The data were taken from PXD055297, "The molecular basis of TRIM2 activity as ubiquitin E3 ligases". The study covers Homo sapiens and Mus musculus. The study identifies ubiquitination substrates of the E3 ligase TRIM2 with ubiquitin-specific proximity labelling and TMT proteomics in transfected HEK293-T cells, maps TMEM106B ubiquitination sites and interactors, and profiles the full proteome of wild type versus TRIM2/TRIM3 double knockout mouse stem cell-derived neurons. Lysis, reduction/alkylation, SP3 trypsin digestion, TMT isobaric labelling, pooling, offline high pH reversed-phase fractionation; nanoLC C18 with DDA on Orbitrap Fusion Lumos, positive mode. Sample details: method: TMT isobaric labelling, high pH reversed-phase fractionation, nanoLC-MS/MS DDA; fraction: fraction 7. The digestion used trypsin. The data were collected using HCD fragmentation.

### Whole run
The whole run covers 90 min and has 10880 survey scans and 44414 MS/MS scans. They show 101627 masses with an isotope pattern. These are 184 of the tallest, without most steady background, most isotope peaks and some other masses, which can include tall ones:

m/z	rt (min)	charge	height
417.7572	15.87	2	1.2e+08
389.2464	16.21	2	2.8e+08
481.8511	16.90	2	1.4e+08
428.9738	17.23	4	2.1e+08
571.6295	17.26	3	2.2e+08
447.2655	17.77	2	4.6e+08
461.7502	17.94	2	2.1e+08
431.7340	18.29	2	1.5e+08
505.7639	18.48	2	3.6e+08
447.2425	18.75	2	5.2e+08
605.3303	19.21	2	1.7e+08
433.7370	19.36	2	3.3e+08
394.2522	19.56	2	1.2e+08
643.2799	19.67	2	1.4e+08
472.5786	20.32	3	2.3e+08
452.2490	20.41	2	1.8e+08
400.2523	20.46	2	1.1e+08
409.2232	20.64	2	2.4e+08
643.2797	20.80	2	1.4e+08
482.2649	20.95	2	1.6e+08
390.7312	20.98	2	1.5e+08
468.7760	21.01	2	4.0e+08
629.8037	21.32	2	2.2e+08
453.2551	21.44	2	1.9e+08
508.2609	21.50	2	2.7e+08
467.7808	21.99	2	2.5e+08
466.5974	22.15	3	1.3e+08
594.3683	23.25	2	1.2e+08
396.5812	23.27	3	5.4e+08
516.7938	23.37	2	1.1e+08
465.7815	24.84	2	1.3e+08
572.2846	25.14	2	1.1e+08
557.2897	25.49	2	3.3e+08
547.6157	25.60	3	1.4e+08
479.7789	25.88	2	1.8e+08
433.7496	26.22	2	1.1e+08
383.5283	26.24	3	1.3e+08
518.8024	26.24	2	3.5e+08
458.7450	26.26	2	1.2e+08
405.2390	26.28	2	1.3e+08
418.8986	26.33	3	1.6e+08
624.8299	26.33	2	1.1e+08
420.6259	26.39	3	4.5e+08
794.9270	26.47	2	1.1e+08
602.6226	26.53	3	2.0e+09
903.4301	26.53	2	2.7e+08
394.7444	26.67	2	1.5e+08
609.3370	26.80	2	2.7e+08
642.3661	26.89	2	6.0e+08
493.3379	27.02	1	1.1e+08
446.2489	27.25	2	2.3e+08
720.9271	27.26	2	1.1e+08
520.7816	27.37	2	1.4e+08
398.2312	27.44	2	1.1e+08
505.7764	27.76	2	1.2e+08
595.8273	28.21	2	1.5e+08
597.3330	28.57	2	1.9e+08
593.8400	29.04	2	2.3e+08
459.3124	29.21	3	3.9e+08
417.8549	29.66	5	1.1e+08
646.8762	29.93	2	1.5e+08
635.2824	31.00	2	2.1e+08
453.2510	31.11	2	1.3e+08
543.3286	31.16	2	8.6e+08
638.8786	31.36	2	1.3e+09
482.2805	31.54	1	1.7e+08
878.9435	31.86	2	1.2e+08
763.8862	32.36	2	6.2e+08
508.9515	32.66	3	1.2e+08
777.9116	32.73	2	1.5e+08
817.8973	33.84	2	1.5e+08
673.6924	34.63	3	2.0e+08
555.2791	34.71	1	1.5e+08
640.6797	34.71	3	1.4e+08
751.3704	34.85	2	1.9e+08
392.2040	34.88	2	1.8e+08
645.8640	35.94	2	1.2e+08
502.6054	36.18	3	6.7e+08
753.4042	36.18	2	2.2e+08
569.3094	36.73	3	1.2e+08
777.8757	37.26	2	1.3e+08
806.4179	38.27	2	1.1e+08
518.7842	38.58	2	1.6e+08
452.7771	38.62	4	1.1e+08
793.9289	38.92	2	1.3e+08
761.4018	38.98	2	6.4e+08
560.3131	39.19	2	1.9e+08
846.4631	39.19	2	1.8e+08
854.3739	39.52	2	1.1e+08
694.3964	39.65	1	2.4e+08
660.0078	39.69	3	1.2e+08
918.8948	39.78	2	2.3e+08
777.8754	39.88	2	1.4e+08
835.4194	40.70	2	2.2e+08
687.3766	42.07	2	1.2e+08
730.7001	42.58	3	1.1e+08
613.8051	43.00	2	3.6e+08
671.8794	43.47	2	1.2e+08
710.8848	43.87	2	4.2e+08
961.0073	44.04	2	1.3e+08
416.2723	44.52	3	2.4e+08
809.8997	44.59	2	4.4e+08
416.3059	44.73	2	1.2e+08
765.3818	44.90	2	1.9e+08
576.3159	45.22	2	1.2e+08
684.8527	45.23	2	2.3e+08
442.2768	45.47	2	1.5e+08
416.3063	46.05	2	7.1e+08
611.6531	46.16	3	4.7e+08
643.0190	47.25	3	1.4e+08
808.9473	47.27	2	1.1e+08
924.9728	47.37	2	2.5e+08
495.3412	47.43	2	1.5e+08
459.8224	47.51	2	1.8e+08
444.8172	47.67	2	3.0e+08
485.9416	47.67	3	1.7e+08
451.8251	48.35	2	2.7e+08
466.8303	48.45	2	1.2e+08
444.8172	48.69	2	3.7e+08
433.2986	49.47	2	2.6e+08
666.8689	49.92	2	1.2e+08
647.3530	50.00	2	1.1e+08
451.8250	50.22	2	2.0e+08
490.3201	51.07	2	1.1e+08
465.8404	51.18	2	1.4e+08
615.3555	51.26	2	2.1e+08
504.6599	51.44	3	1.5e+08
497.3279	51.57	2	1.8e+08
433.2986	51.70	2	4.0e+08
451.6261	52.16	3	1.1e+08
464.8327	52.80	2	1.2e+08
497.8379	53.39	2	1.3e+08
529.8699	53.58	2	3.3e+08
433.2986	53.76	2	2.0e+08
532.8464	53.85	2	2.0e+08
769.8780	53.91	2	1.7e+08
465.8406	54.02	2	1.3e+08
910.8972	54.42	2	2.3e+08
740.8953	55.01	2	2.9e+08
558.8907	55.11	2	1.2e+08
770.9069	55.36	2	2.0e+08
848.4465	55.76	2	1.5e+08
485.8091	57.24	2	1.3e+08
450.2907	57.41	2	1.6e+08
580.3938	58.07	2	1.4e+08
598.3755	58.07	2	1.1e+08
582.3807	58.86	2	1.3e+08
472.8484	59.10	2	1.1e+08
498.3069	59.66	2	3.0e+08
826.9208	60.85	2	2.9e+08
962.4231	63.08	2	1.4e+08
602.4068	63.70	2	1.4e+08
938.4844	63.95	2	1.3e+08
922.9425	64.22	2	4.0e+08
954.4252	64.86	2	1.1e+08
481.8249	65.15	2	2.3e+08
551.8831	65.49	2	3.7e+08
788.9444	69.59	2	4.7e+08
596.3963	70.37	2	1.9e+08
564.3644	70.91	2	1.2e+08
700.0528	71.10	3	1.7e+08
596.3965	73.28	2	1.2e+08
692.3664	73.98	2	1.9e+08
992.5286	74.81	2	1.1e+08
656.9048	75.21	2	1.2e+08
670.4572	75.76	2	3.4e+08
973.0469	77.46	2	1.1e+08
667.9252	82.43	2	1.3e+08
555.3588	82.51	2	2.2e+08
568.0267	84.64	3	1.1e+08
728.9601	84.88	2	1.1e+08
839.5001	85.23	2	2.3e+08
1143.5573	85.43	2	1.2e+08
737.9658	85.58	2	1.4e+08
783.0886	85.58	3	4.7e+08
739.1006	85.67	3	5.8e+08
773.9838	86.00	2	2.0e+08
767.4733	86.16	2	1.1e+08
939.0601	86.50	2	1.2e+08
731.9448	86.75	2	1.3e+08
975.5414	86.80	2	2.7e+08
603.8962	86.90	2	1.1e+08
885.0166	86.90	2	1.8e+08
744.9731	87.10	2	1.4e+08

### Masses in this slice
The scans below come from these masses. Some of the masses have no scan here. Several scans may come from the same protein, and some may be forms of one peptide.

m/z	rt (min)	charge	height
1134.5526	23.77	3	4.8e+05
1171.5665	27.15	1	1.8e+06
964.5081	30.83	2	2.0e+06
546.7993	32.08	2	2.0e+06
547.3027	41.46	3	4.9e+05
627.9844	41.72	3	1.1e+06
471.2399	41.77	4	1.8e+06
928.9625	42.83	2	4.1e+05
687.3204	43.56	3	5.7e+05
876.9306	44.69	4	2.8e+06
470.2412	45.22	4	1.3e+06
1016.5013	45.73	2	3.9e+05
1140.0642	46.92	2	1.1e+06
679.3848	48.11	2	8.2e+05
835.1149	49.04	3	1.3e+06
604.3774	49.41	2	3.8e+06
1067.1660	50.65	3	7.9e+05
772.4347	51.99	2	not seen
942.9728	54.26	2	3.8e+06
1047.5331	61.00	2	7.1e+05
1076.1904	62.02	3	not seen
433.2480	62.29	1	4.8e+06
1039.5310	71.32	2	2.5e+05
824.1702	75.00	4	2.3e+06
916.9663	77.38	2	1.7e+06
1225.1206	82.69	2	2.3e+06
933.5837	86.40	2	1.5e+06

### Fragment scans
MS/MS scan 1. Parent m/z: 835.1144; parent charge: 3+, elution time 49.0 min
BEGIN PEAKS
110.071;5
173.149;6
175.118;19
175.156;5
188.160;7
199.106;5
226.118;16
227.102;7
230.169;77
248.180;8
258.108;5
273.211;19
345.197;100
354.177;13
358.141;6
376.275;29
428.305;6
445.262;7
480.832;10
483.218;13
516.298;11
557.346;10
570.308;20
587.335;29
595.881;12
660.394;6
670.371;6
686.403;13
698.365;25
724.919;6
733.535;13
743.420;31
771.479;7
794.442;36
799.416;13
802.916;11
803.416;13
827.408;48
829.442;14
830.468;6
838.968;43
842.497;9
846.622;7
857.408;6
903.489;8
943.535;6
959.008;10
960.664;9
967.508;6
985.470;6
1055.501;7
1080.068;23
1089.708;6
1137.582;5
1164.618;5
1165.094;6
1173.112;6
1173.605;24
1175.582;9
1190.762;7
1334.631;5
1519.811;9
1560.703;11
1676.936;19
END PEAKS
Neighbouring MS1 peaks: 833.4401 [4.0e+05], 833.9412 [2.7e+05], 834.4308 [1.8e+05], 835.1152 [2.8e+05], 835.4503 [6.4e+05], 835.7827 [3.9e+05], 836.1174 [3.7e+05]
Rank 1: [TMT6plex]-DPQQEPMEETENLK[TMT6plex]K[TMT6plex]
How sure: 99%
Other contenders: none found
Peak labels: 199.106 internal EP-CO; 226.118 internal PQ; 227.102 internal EP; 230.169 tag ion; 258.108 internal QE; 345.197 b1; 354.177 internal PQQ; 358.141 internal EPM; 376.275 y1; 480.832 y4(2+); 483.218 internal PQQE; 570.308 b3; 595.881 y6(2+); 660.394 y7(2+); 670.371 a4; 698.365 b4; 724.919 y8(2+); 733.535 y2; 799.416 a5; 827.408 b5; 829.442 p-NH3(3+); 830.468 y10-NH3(2+); 838.968 y10(2+); 846.622 y3; 903.489 y11(2+); 959.008 y12-NH3(2+); 960.664 y4; 967.508 y12(2+); 1055.501 b7; 1080.068 y14(2+); 1089.708 y5; 1190.762 y6; 1676.936 y10

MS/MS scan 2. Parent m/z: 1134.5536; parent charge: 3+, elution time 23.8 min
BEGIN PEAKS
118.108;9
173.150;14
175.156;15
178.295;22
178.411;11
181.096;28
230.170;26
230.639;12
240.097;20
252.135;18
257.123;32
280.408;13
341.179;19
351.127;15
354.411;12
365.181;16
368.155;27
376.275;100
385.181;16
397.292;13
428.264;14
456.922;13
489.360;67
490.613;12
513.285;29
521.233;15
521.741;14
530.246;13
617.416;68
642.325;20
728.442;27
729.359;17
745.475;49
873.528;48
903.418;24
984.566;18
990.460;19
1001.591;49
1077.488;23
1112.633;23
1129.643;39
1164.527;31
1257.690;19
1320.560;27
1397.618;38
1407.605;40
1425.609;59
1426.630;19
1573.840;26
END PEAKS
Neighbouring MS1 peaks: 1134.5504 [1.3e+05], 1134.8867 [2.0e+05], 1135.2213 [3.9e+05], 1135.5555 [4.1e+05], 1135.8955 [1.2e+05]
Rank 1: unknown

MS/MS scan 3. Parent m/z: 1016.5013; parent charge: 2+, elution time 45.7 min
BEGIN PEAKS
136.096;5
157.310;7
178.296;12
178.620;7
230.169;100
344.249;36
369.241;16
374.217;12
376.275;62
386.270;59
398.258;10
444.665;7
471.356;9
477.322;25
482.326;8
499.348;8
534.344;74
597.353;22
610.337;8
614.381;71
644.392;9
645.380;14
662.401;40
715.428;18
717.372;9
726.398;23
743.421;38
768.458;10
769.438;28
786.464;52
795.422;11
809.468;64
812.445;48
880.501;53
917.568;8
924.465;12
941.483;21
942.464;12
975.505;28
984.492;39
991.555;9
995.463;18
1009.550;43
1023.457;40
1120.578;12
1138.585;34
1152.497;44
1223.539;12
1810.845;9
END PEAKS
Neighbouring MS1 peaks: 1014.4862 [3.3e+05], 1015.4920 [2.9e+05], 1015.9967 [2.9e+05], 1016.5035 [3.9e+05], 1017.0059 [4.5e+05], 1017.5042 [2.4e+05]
Rank 1: [TMT6plex]-RLDEC[Trioxidation]EEAFQGTK[TMT6plex]
How sure: 90%
Other contenders: none found
Peak labels: 230.169 tag ion; 376.275 y1; 386.270 b1; 471.356 a2; 477.322 y2; 482.326 b2-NH3; 499.348 b2; 534.344 y3; 597.353 b3-NH3; 614.381 b3; 644.392 y4-H2O; 645.380 y4-NH3; 662.401 y4; 715.428 a4; 726.398 b4-NH3; 743.421 b4; 809.468 y5; 880.501 y6; 995.463 a6; 1009.550 y7; 1023.457 b6; 1120.578 y8-H2O; 1138.585 y8; 1152.497 b7; 1223.539 b8

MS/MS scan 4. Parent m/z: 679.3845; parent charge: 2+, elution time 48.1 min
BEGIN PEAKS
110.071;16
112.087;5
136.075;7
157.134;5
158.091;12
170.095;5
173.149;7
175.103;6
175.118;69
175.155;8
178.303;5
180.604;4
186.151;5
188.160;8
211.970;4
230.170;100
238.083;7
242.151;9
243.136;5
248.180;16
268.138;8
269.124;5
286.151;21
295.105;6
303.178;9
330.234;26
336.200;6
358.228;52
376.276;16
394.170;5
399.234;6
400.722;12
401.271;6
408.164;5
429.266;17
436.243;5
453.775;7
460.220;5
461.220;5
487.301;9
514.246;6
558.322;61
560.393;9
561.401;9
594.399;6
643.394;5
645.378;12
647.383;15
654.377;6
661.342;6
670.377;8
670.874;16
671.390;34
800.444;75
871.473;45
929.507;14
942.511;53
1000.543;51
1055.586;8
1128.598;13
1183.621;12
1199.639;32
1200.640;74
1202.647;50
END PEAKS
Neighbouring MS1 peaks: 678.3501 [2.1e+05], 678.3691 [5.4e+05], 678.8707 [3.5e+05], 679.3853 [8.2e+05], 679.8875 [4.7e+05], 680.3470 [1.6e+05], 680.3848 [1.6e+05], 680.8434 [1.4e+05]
Rank 1: [TMT6plex]-QAELEAAIQR
How sure: 99%
Other contenders: none found
Peak labels: 112.087 Imm-R-NH3; 158.091 y1-NH3; 175.118 y1; 230.170 tag ion; 242.151 internal IQ; 243.136 internal EL; 286.151 y2-NH3; 303.178 y2; 330.234 a1; 358.228 b1; 399.234 y3-NH3; 401.271 a2; 429.266 b2; 487.301 y4; 643.394 a4; 670.377 p-H2O(2+); 670.874 p-NH3(2+); 671.390 b4; 800.444 b5; 871.473 b6; 929.507 y8; 942.511 b7; 1000.543 y9; 1055.586 b8

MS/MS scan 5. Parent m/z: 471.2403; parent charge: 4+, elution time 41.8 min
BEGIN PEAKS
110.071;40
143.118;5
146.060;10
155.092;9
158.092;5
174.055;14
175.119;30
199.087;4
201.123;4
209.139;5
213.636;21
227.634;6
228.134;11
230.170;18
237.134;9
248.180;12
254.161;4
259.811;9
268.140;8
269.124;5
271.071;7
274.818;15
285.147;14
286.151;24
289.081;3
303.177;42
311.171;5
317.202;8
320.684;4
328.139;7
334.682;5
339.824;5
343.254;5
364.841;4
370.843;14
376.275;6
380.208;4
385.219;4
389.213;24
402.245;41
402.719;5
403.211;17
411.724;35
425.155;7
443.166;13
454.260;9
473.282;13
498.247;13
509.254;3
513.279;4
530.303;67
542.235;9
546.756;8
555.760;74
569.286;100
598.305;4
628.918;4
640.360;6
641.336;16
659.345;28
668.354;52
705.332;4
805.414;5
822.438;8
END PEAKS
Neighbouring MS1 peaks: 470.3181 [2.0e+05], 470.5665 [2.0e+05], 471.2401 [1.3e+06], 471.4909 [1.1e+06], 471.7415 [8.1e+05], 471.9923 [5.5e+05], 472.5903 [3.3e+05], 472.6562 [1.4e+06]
Rank 1: [TMT6plex]-SHDVHW[Trp->Kynurenin]DIEGAVQR
How sure: 90%
Other contenders: none found
Peak labels: 110.071 Imm-H; 158.092 y1-NH3; 175.119 y1; 209.139 internal VH-CO; 227.634 b2(2+); 228.134 internal VQ; 230.170 tag ion; 237.134 internal VH; 285.147 b3(2+); 286.151 y2-NH3; 303.177 y2; 317.202 b1; 328.139 internal HW[Trp->Kynurenin]; 334.682 b4(2+); 370.843 b7(3+); 385.219 y3-NH3; 402.245 y3; 403.211 b5(2+); 443.166 internal HW[Trp->Kynurenin]D; 454.260 b2; 473.282 y4; 498.247 b6(2+); 513.279 y5-NH3; 530.303 y5; 542.235 internal DVHW[Trp->Kynurenin]; 546.756 b7-H2O(2+); 555.760 b7(2+); 569.286 b3; 640.360 a4; 641.336 y6-H2O; 659.345 y6; 668.354 b4; 705.332 b10(2+); 805.414 b5

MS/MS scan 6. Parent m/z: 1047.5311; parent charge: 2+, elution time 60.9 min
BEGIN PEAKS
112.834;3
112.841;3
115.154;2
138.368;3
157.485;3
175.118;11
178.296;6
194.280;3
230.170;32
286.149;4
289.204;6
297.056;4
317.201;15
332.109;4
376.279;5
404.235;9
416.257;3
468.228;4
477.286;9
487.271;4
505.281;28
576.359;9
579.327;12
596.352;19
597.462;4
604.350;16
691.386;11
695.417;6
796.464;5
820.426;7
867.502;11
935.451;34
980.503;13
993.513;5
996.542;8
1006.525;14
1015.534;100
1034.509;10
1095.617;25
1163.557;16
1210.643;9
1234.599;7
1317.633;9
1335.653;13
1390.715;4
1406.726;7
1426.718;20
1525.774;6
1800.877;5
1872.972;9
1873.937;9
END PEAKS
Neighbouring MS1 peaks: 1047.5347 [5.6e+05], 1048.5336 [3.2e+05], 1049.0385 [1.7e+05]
Rank 1: [TMT6plex]-SSTVSEDVEATVPM[Oxidation]LQR
How sure: 99%
Other contenders: none found
Peak labels: 175.118 y1; 230.170 tag ion; 286.149 y2-NH3; 289.204 a1; 317.201 b1; 332.109 internal SED; 404.235 b2; 416.257 y3; 477.286 a3; 487.271 b3-H2O; 505.281 b3; 576.359 a4; 596.352 y5-CH4SO; 604.350 b4; 691.386 b5; 695.417 y6-CH4SO; 796.464 y7-CH4SO; 820.426 b6; 867.502 y8-CH4SO; 935.451 b7; 996.542 y9-CH4SO; 1006.525 a8; 1015.534 p-CH4SO(2+); 1034.509 b8; 1095.617 y10-CH4SO; 1163.557 b9; 1210.643 y11-CH4SO; 1234.599 b10; 1317.633 b11-H2O; 1335.653 b11; 1426.718 y13-CH4SO; 1525.774 y14-CH4SO

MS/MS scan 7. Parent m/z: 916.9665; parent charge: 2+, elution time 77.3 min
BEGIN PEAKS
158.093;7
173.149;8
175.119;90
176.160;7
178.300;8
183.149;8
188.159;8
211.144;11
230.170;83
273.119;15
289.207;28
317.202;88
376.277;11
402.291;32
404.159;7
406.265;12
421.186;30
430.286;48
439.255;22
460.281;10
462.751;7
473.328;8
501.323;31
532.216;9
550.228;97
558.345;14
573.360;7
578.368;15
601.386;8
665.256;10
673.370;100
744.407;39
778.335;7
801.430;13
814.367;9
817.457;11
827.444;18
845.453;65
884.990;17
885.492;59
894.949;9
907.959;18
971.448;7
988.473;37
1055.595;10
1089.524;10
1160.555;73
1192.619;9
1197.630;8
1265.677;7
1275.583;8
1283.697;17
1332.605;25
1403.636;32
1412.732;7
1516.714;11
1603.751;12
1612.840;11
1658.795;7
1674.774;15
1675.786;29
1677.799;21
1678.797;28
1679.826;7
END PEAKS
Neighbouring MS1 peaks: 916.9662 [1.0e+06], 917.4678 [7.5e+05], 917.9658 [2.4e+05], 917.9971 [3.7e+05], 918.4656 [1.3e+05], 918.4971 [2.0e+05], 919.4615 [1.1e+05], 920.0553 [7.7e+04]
Rank 1: [TMT6plex]-SIAGDATPLLDEMDR
How sure: 99%
Other contenders: none found
Peak labels: 158.093 y1-NH3; 175.119 y1; 183.149 internal PL-CO; 211.144 internal PL; 230.170 tag ion; 273.119 y2-NH3; 289.207 a1; 317.202 b1; 402.291 a2; 404.159 y3-NH3; 421.186 y3; 430.286 b2; 439.255 internal PLLD; 473.328 a3; 501.323 b3; 532.216 y4-H2O; 550.228 y4; 558.345 b4; 665.256 y5; 673.370 b5; 744.407 b6; 778.335 y6; 817.457 a7; 827.444 b7-H2O; 845.453 b7; 907.959 p-H2O(2+); 971.448 y8-NH3; 988.473 y8; 1055.595 b9; 1089.524 y9; 1160.555 y10; 1265.677 b11-H2O; 1275.583 y11; 1283.697 b11; 1332.605 y12; 1403.636 y13; 1412.732 b12; 1516.714 y14; 1658.795 b14

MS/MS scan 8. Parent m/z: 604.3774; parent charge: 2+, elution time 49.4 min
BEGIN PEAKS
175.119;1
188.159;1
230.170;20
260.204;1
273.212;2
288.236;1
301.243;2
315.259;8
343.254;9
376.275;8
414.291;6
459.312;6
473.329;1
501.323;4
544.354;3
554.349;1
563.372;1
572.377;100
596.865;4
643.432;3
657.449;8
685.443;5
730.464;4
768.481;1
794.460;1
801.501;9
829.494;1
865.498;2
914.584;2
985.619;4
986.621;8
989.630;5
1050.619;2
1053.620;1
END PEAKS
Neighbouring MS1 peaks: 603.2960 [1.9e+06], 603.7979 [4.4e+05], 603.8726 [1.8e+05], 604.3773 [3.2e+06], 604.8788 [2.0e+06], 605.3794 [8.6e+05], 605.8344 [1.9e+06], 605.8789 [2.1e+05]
Rank 1: [TMT6plex]-IASAIM[Oxidation]K[TMT6plex]
How sure: 98%
Other contenders: none found
Peak labels: 230.170 tag ion; 315.259 a1; 343.254 b1; 376.275 y1; 414.291 b2; 459.312 y2-CH4SO; 473.329 a3; 501.323 b3; 554.349 b4-H2O; 572.377 p-CH4SO(2+); 643.432 y4-CH4SO; 657.449 a5; 685.443 b5; 730.464 y5-CH4SO; 768.481 b6-CH4SO; 794.460 y5; 801.501 y6-CH4SO; 865.498 y6

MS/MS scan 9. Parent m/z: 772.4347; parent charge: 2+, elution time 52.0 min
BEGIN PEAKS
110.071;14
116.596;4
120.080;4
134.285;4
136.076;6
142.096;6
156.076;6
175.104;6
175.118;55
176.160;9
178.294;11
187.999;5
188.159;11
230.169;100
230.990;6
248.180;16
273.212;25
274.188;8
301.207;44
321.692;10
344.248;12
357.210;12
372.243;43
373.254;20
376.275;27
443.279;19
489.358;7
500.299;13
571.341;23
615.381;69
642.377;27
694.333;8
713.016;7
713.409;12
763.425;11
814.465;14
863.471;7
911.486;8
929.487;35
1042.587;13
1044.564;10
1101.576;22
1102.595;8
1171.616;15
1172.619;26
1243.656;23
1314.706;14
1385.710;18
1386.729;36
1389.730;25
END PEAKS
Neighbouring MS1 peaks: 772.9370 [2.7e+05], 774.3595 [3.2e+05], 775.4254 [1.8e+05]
Rank 1: [TMT6plex]-AAAGAAATDLEVVR
How sure: 99%
Other contenders: none found
Peak labels: 175.118 y1; 230.169 tag ion; 273.212 a1; 274.188 y2; 301.207 b1; 344.248 a2; 372.243 b2; 373.254 y3; 443.279 b3; 500.299 b4; 571.341 b5; 615.381 y5; 642.377 b6; 713.409 b7; 763.425 p-H2O(2+); 814.465 b8; 911.486 b9-H2O; 929.487 b9; 1042.587 b10; 1044.564 y10; 1101.576 y11; 1171.616 b11; 1172.619 y12; 1243.656 y13

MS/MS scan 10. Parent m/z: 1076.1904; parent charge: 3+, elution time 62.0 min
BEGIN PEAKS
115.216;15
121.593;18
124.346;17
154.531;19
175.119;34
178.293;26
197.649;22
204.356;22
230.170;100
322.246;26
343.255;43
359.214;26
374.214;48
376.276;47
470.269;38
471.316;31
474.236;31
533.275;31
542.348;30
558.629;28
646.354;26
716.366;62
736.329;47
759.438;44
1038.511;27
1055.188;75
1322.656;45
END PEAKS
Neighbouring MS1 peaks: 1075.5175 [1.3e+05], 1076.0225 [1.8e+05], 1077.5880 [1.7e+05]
Rank 1: no confident match

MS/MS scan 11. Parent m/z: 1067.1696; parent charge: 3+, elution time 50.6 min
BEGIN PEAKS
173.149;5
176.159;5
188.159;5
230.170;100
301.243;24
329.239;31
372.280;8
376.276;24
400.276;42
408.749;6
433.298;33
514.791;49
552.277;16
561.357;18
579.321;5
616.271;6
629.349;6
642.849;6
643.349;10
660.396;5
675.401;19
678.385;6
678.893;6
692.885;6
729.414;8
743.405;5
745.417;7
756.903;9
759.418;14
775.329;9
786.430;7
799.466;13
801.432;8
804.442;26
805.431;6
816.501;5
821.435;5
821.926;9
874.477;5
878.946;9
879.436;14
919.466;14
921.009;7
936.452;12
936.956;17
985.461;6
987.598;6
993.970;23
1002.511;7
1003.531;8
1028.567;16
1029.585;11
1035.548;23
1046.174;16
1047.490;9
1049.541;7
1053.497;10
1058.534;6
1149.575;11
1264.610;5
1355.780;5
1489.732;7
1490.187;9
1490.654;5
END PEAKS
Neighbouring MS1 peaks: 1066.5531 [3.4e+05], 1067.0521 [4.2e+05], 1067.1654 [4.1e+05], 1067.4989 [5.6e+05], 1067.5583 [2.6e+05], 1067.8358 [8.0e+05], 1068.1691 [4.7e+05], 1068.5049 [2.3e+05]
Rank 1: [TMT6plex]-VAPYRPDQQVEEDDDFM[Oxidation]DENQGK[TMT6plex]
How sure: 99%
Other contenders: none found
Peak labels: 230.170 tag ion; 301.243 a1; 329.239 b1; 372.280 a2; 376.276 y1; 400.276 b2; 408.749 b5(2+); 433.298 y2; 514.791 b7(2+); 561.357 y3; 642.849 b9(2+); 660.396 b4; 675.401 y4; 756.903 b11(2+); 786.430 y5-H2O; 799.466 b5-NH3; 804.442 y5; 816.501 b5; 821.435 b12(2+); 878.946 b13(2+); 919.466 y6; 936.452 b14(2+); 936.956 b14(2+) M+1; 985.461 b15-NH3(2+); 993.970 b15(2+); 1002.511 y7-CH4SO; 1028.567 b7; 1149.575 y8-CH4SO; 1264.610 y9-CH4SO

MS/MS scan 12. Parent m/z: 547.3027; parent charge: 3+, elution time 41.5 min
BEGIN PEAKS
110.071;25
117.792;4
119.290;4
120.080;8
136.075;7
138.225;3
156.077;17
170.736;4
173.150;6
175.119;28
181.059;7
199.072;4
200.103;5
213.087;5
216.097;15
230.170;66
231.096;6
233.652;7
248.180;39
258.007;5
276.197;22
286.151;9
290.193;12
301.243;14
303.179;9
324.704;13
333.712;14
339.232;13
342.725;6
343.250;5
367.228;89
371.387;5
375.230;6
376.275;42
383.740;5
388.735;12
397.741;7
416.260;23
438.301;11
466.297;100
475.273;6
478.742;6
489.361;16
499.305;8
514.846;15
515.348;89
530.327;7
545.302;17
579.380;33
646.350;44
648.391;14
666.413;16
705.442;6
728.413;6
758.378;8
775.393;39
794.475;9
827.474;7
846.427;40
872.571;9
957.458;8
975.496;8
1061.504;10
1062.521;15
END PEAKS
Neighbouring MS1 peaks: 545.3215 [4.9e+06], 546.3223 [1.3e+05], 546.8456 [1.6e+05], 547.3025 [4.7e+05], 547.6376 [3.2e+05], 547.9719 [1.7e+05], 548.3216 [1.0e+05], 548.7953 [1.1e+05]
Rank 1: [TMT6plex]-HVISQAETELQR
How sure: 99%
Other contenders: none found
Peak labels: 110.071 Imm-H; 175.119 y1; 200.103 internal QA; 213.087 internal ET-H2O; 216.097 internal SQ; 230.170 tag ion; 231.096 internal ET; 233.652 b2(2+); 286.151 y2-NH3; 290.193 b3(2+); 303.179 y2; 324.704 b4-H2O(2+); 333.712 b4(2+); 339.232 a1; 367.228 b1; 388.735 b5-H2O(2+); 397.741 b5(2+); 416.260 y3; 438.301 a2; 466.297 b2; 478.742 y8-H2O(2+); 545.302 y4; 579.380 b3; 646.350 y5; 666.413 b4; 775.393 y6; 794.475 b5; 846.427 y7; 957.458 y8-NH3

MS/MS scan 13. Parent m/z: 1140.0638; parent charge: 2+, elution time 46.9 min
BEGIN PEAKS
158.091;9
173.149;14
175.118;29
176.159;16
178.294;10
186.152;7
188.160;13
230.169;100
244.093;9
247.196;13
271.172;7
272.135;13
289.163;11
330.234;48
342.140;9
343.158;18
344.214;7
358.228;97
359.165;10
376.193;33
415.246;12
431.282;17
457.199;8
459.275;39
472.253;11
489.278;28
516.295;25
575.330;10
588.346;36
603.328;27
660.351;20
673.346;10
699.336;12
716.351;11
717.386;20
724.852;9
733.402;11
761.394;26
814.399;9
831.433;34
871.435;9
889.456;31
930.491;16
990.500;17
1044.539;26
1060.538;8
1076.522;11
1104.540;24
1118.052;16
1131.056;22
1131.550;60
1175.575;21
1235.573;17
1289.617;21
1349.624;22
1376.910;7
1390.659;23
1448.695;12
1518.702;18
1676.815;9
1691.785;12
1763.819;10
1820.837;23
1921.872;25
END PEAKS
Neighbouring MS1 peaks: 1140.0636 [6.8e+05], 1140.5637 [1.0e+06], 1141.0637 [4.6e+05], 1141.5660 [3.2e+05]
Rank 1: [TMT6plex]-QTGSGTQTNMNVNEVISNR
How sure: 99%
Other contenders: none found
Peak labels: 158.091 y1-NH3; 175.118 y1; 230.169 tag ion; 244.093 internal NE; 272.135 y2-NH3; 289.163 y2; 330.234 a1; 343.158 internal VNE; 358.228 b1; 359.165 y3-NH3; 376.193 y3; 431.282 a2; 457.199 internal NVNE; 459.275 b2; 472.253 y4-NH3; 489.278 y4; 516.295 b3; 575.330 a4; 588.346 y5; 603.328 b4; 660.351 b5; 717.386 y6; 733.402 a6; 761.394 b6; 814.399 y7-NH3; 831.433 y7; 871.435 b7-H2O; 889.456 b7; 930.491 y8; 990.500 b8; 1044.539 y9; 1104.540 b9; 1131.056 p-H2O(2+); 1131.550 p-NH3(2+); 1175.575 y10; 1235.573 b10; 1289.617 y11; 1349.624 b11; 1390.659 y12; 1448.695 b12; 1676.815 y15; 1691.785 b14; 1763.819 y16; 1820.837 y17; 1921.872 y18

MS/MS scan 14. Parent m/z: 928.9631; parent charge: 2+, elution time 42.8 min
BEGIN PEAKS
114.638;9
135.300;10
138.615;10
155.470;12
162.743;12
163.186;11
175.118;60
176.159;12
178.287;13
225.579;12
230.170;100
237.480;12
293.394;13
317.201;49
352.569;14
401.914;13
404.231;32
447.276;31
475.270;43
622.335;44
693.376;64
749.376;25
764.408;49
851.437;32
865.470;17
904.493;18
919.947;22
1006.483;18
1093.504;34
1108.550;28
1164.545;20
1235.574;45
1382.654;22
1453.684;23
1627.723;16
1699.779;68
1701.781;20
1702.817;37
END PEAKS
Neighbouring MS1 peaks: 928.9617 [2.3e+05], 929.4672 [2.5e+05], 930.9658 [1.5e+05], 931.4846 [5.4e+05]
Rank 1: [TMT6plex]-SSAFAASQEAVTSSER
How sure: 99%
Other contenders: none found
Peak labels: 175.118 y1; 230.170 tag ion; 317.201 b1; 404.231 b2; 447.276 a3; 475.270 b3; 622.335 b4; 693.376 b5; 749.376 y7; 764.408 b6; 851.437 b7; 919.947 p-H2O(2+); 1006.483 y9; 1093.504 y10; 1108.550 b9; 1164.545 y11; 1235.574 y12; 1382.654 y13; 1453.684 y14

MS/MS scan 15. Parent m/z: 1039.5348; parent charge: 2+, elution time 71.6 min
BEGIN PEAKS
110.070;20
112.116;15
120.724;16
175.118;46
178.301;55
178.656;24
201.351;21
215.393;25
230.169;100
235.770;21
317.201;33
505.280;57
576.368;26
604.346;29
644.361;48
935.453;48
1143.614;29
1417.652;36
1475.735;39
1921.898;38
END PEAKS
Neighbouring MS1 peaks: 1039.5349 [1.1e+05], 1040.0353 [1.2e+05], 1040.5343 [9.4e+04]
Compared with scan 6, the neutral mass is about 15.99 Da lighter. Recurring here: that scan's b1, b3, b4, b7 and y1.
Rank 1: [TMT6plex]-SSTVSEDVEATVPMLQR
How sure: 90%
Other contenders: none found
Peak labels: 175.118 y1; 230.169 tag ion; 317.201 b1; 505.280 b3; 604.346 b4; 935.453 b7; 1143.614 y10

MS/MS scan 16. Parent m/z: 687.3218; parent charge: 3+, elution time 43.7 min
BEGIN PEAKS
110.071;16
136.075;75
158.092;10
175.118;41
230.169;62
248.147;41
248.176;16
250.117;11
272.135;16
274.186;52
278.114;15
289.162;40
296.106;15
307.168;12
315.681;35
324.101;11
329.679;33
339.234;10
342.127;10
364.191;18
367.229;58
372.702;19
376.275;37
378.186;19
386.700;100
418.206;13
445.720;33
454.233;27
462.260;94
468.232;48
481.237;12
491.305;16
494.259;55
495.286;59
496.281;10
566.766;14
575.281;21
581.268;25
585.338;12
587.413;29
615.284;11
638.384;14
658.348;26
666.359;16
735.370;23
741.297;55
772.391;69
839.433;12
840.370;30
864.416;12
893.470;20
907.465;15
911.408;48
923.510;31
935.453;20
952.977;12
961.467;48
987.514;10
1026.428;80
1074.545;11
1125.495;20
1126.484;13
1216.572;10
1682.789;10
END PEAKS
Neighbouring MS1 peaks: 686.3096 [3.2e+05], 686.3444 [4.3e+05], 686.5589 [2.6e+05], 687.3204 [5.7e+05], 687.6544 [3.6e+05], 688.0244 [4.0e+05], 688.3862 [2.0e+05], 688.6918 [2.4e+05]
Rank 1: [TMT6plex]-HQYNYVDAVC[Carbamidomethyl]YENR
How sure: 99%
Other contenders: none found
Peak labels: 110.071 Imm-H; 136.075 Imm-Y; 158.092 y1-NH3; 175.118 y1; 230.169 tag ion; 248.147 b2(2+); 250.117 internal YN-CO; 272.135 y2-NH3; 278.114 internal YN; 289.162 y2; 296.106 internal C[Carbamidomethyl]Y-CO; 324.101 internal C[Carbamidomethyl]Y; 329.679 b3(2+); 339.234 a1; 367.229 b1; 378.186 b4-NH3(2+); 386.700 b4(2+); 418.206 y3; 468.232 b5(2+); 495.286 b2; 566.766 b7-NH3(2+); 575.281 b7(2+); 581.268 y4; 658.348 b3; 741.297 y5; 772.391 b4; 840.370 y6; 907.465 a5; 911.408 y7; 935.453 b5; 1026.428 y8; 1125.495 y9

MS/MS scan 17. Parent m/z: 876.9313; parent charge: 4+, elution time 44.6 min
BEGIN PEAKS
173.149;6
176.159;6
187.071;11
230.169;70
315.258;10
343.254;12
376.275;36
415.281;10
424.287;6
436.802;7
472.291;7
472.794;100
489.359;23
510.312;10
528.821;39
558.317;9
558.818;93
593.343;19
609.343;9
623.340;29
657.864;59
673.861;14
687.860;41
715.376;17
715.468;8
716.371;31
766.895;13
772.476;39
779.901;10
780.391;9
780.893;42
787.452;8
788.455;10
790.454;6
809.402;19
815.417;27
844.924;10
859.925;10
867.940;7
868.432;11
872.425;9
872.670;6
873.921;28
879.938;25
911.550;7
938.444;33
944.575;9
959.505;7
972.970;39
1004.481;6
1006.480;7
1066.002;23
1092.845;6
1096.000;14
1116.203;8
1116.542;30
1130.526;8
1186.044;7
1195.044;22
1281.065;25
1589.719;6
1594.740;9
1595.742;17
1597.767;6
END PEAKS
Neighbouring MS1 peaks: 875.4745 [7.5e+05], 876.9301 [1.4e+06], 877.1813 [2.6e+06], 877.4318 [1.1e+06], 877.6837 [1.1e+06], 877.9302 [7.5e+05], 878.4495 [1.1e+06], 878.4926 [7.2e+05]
Rank 1: [TMT6plex]-IK[TMT6plex]EDGDEEGEGEEAEDEEQRGPELK[TMT6plex]
How sure: 99%
Other contenders: none found
Peak labels: 187.071 internal EG; 230.169 tag ion; 315.258 a1; 343.254 b1; 376.275 y1; 415.281 b3(2+); 472.794 b4(2+); 489.359 y2; 528.821 y7(2+); 558.818 b6(2+); 593.343 y8(2+); 623.340 b7(2+); 657.864 y9(2+); 687.860 b8(2+); 715.376 y10(2+); 716.371 b9(2+); 772.476 y5; 779.901 y11(2+); 780.893 b10(2+); 809.402 b11(2+); 815.417 y12(2+); 872.425 p-H2O(4+); 872.670 p-NH3(4+); 873.921 b12(2+); 879.938 y13(2+); 911.550 y6-NH3; 938.444 b13(2+); 944.575 b4; 972.970 y15(2+); 1066.002 y17(2+); 1096.000 b16(2+); 1130.526 y18(2+); 1186.044 y19-H2O(2+); 1195.044 y19(2+); 1281.065 y21(2+)

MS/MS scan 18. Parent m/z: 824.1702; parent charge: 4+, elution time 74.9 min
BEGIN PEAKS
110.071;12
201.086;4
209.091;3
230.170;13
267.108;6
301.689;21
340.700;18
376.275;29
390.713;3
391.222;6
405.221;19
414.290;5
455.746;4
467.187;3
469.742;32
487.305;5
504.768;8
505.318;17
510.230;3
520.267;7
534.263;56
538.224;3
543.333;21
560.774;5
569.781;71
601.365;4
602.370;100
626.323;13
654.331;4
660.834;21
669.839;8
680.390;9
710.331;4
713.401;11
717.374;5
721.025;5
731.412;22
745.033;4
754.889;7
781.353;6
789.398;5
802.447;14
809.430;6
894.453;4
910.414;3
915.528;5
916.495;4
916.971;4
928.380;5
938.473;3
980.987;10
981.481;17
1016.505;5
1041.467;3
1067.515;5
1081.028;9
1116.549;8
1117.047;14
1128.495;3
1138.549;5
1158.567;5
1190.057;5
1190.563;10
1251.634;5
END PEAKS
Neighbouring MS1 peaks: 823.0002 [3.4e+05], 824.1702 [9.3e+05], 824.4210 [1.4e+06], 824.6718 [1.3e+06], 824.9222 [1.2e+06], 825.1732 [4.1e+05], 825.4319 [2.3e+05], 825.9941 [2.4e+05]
Rank 1: [TMT6plex]-ALEHEEEALSLGSVHEAEAM[Oxidation]LAEPEK[TMT6plex]
How sure: 99%
Other contenders: none found
Peak labels: 110.071 Imm-H; 201.086 internal EA; 230.170 tag ion; 267.108 internal EH; 301.689 y3(2+); 340.700 b4(2+); 376.275 y1; 405.221 b5(2+); 414.290 b2; 467.187 internal HEAE; 469.742 b6(2+); 487.305 y2-H2O; 505.318 y2; 534.263 b7(2+); 543.333 b3; 560.774 b8-H2O(2+); 569.781 b8(2+); 602.370 y3; 626.323 b9(2+); 654.331 b16(3+); 660.834 b10-H2O(2+); 669.839 b10(2+); 680.390 b4; 713.401 y4-H2O; 717.374 b11-H2O(2+); 721.025 b18(3+); 731.412 y4; 754.889 b12(2+); 789.398 b13-H2O(2+); 802.447 y5; 809.430 b5; 915.528 y6; 938.473 b6; 980.987 b16(2+); 981.481 b16(2+) M+1; 1016.505 b17(2+); 1067.515 b7; 1081.028 b18(2+); 1116.549 b19(2+); 1117.047 b19(2+) M+1; 1138.549 b8; 1190.057 b20(2+); 1190.563 b20(2+) M+1; 1251.634 b9

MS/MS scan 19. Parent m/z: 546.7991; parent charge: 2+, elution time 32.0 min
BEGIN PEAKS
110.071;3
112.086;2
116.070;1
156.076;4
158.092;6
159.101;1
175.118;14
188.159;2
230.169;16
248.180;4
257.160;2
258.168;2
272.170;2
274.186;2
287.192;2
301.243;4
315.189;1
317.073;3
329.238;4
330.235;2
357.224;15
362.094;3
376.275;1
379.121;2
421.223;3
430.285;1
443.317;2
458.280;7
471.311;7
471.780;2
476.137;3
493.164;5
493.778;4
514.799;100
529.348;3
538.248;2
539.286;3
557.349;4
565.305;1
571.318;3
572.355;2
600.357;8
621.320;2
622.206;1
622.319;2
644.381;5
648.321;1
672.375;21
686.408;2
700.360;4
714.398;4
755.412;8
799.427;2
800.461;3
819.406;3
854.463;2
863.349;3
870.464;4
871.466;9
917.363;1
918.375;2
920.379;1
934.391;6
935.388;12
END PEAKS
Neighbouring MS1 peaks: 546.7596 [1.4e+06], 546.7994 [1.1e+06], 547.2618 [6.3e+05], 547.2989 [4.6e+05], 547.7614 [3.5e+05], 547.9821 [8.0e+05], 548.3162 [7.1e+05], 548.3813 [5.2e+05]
Rank 1: [TMT6plex]-VEVDM[Oxidation]VR
How sure: 99%
Other contenders: none found
Peak labels: 112.086 Imm-R-NH3; 158.092 y1-NH3; 175.118 y1; 230.169 tag ion; 257.160 y2-NH3; 274.186 y2; 301.243 a1; 329.238 b1; 357.224 y3-CH4SO; 421.223 y3; 430.285 a2; 458.280 b2; 514.799 p-CH4SO(2+); 529.348 a3; 557.349 b3; 571.318 y5-CH4SO; 644.381 a4; 672.375 b4; 700.360 y6-CH4SO; 755.412 b5-CH4SO; 819.406 b5

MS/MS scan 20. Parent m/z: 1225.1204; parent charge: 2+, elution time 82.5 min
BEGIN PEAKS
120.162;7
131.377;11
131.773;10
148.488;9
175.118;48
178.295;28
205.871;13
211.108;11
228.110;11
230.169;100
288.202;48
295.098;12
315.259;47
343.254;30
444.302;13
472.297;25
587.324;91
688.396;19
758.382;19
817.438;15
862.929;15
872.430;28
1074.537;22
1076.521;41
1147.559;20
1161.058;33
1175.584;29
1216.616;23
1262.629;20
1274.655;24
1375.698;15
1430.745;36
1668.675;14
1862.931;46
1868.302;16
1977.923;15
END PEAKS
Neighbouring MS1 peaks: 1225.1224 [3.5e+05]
Rank 1: [TMT6plex]-IEDGNNFGVSIQEETVAELR
How sure: 99%
Other contenders: none found
Peak labels: 175.118 y1; 230.169 tag ion; 288.202 y2; 315.259 a1; 343.254 b1; 444.302 a2; 472.297 b2; 587.324 b3; 688.396 y6; 758.382 b5; 817.438 y7; 872.430 b6; 1074.537 y9; 1076.521 b8; 1175.584 b9; 1216.616 p-NH3(2+); 1262.629 b10; 1274.655 y11; 1375.698 b11; 1430.745 y13; 1977.923 y18

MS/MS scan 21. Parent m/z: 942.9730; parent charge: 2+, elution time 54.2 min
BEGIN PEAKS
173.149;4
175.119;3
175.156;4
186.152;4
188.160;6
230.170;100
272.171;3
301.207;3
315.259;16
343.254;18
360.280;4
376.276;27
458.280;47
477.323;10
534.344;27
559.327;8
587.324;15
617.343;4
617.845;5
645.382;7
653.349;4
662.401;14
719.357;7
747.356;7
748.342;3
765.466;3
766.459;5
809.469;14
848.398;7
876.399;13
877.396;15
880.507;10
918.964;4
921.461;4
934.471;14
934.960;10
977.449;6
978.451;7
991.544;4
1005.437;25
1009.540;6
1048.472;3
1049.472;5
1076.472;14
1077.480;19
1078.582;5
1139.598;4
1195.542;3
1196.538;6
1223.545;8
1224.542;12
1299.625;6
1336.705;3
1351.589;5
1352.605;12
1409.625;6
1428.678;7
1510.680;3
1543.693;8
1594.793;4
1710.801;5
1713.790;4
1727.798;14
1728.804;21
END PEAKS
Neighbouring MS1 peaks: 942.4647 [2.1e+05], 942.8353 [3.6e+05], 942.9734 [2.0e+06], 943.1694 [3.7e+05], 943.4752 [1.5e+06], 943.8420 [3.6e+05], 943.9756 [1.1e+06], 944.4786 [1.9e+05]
Compared with scan 3, this peptide measures about 147.06 Da lighter. The peaks in common include that scan's y1, y2, y3, y4, y5, y6 and y7. Moved by the same mass: scan 3's b6 to 876.399 (b5 here), b7 to 1005.437 (b6 here), b8 to 1076.472 (b7 here).
Rank 1: [TMT6plex]-LDEC[Carbamidomethyl]EEAFQGTK[TMT6plex]
How sure: 99%
Other contenders: none found
Peak labels: 230.170 tag ion; 315.259 a1; 343.254 b1; 376.276 y1; 458.280 b2; 477.323 y2; 534.344 y3; 559.327 a3; 587.324 b3; 645.382 y4-NH3; 662.401 y4; 719.357 a4; 747.356 b4; 809.469 y5; 848.398 a5; 876.399 b5; 880.507 y6; 977.449 a6; 978.451 a6 M+1; 991.544 y7-H2O; 1005.437 b6; 1009.540 y7; 1076.472 b7; 1077.480 b7 M+1; 1195.542 a8; 1223.545 b8; 1224.542 b8 M+1; 1351.589 b9

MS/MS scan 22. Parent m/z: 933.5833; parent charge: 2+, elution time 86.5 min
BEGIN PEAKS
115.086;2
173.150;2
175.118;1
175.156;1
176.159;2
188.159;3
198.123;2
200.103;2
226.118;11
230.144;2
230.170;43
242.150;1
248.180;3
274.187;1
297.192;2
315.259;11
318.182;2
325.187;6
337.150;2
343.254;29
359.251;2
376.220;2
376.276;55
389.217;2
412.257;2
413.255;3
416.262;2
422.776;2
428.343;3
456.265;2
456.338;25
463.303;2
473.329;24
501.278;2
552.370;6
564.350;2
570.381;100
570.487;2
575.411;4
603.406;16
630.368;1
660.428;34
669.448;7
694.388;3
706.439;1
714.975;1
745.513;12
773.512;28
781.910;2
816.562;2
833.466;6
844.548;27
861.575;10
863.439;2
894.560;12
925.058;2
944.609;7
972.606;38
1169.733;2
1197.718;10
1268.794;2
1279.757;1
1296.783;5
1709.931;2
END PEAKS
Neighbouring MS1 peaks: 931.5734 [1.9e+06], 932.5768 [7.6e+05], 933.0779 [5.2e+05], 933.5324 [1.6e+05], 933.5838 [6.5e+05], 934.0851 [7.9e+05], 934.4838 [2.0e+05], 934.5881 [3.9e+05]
Rank 1: [TMT6plex]-LLFGIAQPQVPPK[TMT6plex]
How sure: 99%
Other contenders: none found
Peak labels: 198.123 internal QP-CO; 200.103 internal AQ; 226.118 internal QP; 230.170 tag ion; 242.150 internal GIA; 315.259 a1; 318.182 internal LFG; 325.187 internal PQV; 343.254 b1; 359.251 y1-NH3; 376.276 y1; 389.217 internal FGIA; 428.343 a2; 456.338 b2; 473.329 y2; 552.370 y3-H2O; 570.381 y3; 575.411 a3; 603.406 b3; 660.428 b4; 669.448 y4; 745.513 a5; 773.512 b5; 844.548 b6; 894.560 y6; 944.609 a7; 972.606 b7; 1197.718 b9; 1268.794 a10; 1279.757 b10-NH3; 1296.783 b10

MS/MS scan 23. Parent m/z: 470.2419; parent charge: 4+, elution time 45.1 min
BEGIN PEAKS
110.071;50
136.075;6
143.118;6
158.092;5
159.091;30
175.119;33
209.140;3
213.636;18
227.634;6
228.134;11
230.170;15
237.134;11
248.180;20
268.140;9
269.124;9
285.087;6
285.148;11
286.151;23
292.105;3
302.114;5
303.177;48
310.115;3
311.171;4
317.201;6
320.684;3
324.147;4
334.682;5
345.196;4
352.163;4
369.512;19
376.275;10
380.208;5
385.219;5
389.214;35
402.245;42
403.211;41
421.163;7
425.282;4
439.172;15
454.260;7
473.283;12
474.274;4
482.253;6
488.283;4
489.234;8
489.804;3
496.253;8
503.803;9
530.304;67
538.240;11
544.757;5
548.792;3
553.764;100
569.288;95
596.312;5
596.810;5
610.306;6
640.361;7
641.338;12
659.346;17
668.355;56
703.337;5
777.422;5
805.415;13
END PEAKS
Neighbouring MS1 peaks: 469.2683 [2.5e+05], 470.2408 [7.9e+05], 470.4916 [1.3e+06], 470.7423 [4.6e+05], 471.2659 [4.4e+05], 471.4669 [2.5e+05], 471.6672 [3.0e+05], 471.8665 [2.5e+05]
Against scan 5, the neutral mass is about 3.99 Da lighter. The peaks in common include scan 5's b5, b5(2+), y1, y2, y3, y4, y5 and y6. Moved by the same mass, divided by the ion's charge: that scan's b6(2+) to 496.253, b7(2+) to 553.764, b7(3+) to 369.512, b10(2+) to 703.337.
Rank 1: [TMT6plex]-SHDVHWDIEGAVQR
How sure: 99%
Other contenders: none found
Peak labels: 110.071 Imm-H; 158.092 y1-NH3; 159.091 Imm-W; 175.119 y1; 209.140 internal VH-CO; 227.634 b2(2+); 228.134 internal VQ; 230.170 tag ion; 237.134 internal VH; 285.148 b3(2+); 286.151 y2-NH3; 302.114 internal WD; 303.177 y2; 317.201 b1; 324.147 internal HW; 334.682 b4(2+); 352.163 internal HDV; 369.512 b7(3+); 385.219 y3-NH3; 402.245 y3; 403.211 b5(2+); 439.172 internal HWD; 454.260 b2; 473.283 y4; 496.253 b6(2+); 530.304 y5; 538.240 internal DVHW; 544.757 b7-H2O(2+); 553.764 b7(2+); 569.288 b3; 610.306 b8(2+); 640.361 a4; 641.338 y6-H2O; 659.346 y6; 668.355 b4; 703.337 b10(2+); 777.422 a5; 805.415 b5

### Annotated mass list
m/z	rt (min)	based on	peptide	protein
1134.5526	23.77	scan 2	not assigned	-
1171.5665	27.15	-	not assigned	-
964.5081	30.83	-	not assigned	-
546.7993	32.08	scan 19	[TMT6plex]-VEVDM[Oxidation]VR	Pigs
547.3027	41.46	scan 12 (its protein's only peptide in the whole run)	[TMT6plex]-HVISQAETELQR	Cibar1 (rests on one peptide)
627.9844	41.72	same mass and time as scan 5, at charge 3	[TMT6plex]-SHDVHW[Trp->Kynurenin]DIEGAVQR	Pigs
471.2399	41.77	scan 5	[TMT6plex]-SHDVHW[Trp->Kynurenin]DIEGAVQR	Pigs
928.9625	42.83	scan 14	[TMT6plex]-SSAFAASQEAVTSSER	Pigs
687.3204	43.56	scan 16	[TMT6plex]-HQYNYVDAVC[Carbamidomethyl]YENR	Lrrc8a
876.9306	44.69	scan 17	[TMT6plex]-IK[TMT6plex]EDGDEEGEGEEAEDEEQRGPELK[TMT6plex]	Supt6h
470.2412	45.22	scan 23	[TMT6plex]-SHDVHWDIEGAVQR	Pigs
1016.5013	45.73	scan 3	[TMT6plex]-RLDEC[Trioxidation]EEAFQGTK[TMT6plex]	Psme3
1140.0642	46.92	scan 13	[TMT6plex]-QTGSGTQTNMNVNEVISNR	Fh
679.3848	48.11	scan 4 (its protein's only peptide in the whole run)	[TMT6plex]-QAELEAAIQR	Rpap2 (rests on one peptide)
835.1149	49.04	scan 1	[TMT6plex]-DPQQEPMEETENLK[TMT6plex]K[TMT6plex]	Pcm1
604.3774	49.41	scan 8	[TMT6plex]-IASAIM[Oxidation]K[TMT6plex]	Fh
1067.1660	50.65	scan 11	[TMT6plex]-VAPYRPDQQVEEDDDFM[Oxidation]DENQGK[TMT6plex]	Supt6h
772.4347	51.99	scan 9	[TMT6plex]-AAAGAAATDLEVVR	Pigs
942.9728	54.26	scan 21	[TMT6plex]-LDEC[Carbamidomethyl]EEAFQGTK[TMT6plex]	Psme3
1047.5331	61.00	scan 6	[TMT6plex]-SSTVSEDVEATVPM[Oxidation]LQR	Lrrc8a
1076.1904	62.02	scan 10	not assigned	-
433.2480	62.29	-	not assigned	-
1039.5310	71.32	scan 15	[TMT6plex]-SSTVSEDVEATVPMLQR	Lrrc8a
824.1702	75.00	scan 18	[TMT6plex]-ALEHEEEALSLGSVHEAEAM[Oxidation]LAEPEK[TMT6plex]	Pigs
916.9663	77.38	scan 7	[TMT6plex]-SIAGDATPLLDEMDR	Supt6h
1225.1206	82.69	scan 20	[TMT6plex]-IEDGNNFGVSIQEETVAELR	Psme3
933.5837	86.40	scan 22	[TMT6plex]-LLFGIAQPQVPPK[TMT6plex]	Pigs

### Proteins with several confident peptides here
- Scans 3, 20 and 21: 3 peptides of Proteasome activator complex subunit 3 (Psme3, P61290). These scans cover residues 88-100 and 147-166 of its 254 residues.
- Scans 5, 9, 14, 18, 19, 22 and 23: 6 peptides of GPI-anchor transamidase component PIGS (Pigs, Q6PD26). These scans cover residues 2-15, 111-136, 240-253, 378-384, 395-407 and 485-500 of its 555 residues.
- Scans 6, 15 and 16: 2 peptides of Volume-regulated anion channel subunit LRRC8A (Lrrc8a, Q80WG5). These scans cover residues 104-117 and 198-214 of its 810 residues.
- Scans 7, 11 and 17: 3 peptides of Transcription elongation factor SPT6 (Supt6h, Q62383). These scans cover residues 492-516, 755-777 and 1712-1726 of its 1726 residues.
- Scans 8 and 13: 2 peptides of Fumarate hydratase, mitochondrial (Fh, P97807). These scans cover residues 113-119 and 139-157 of its 507 residues.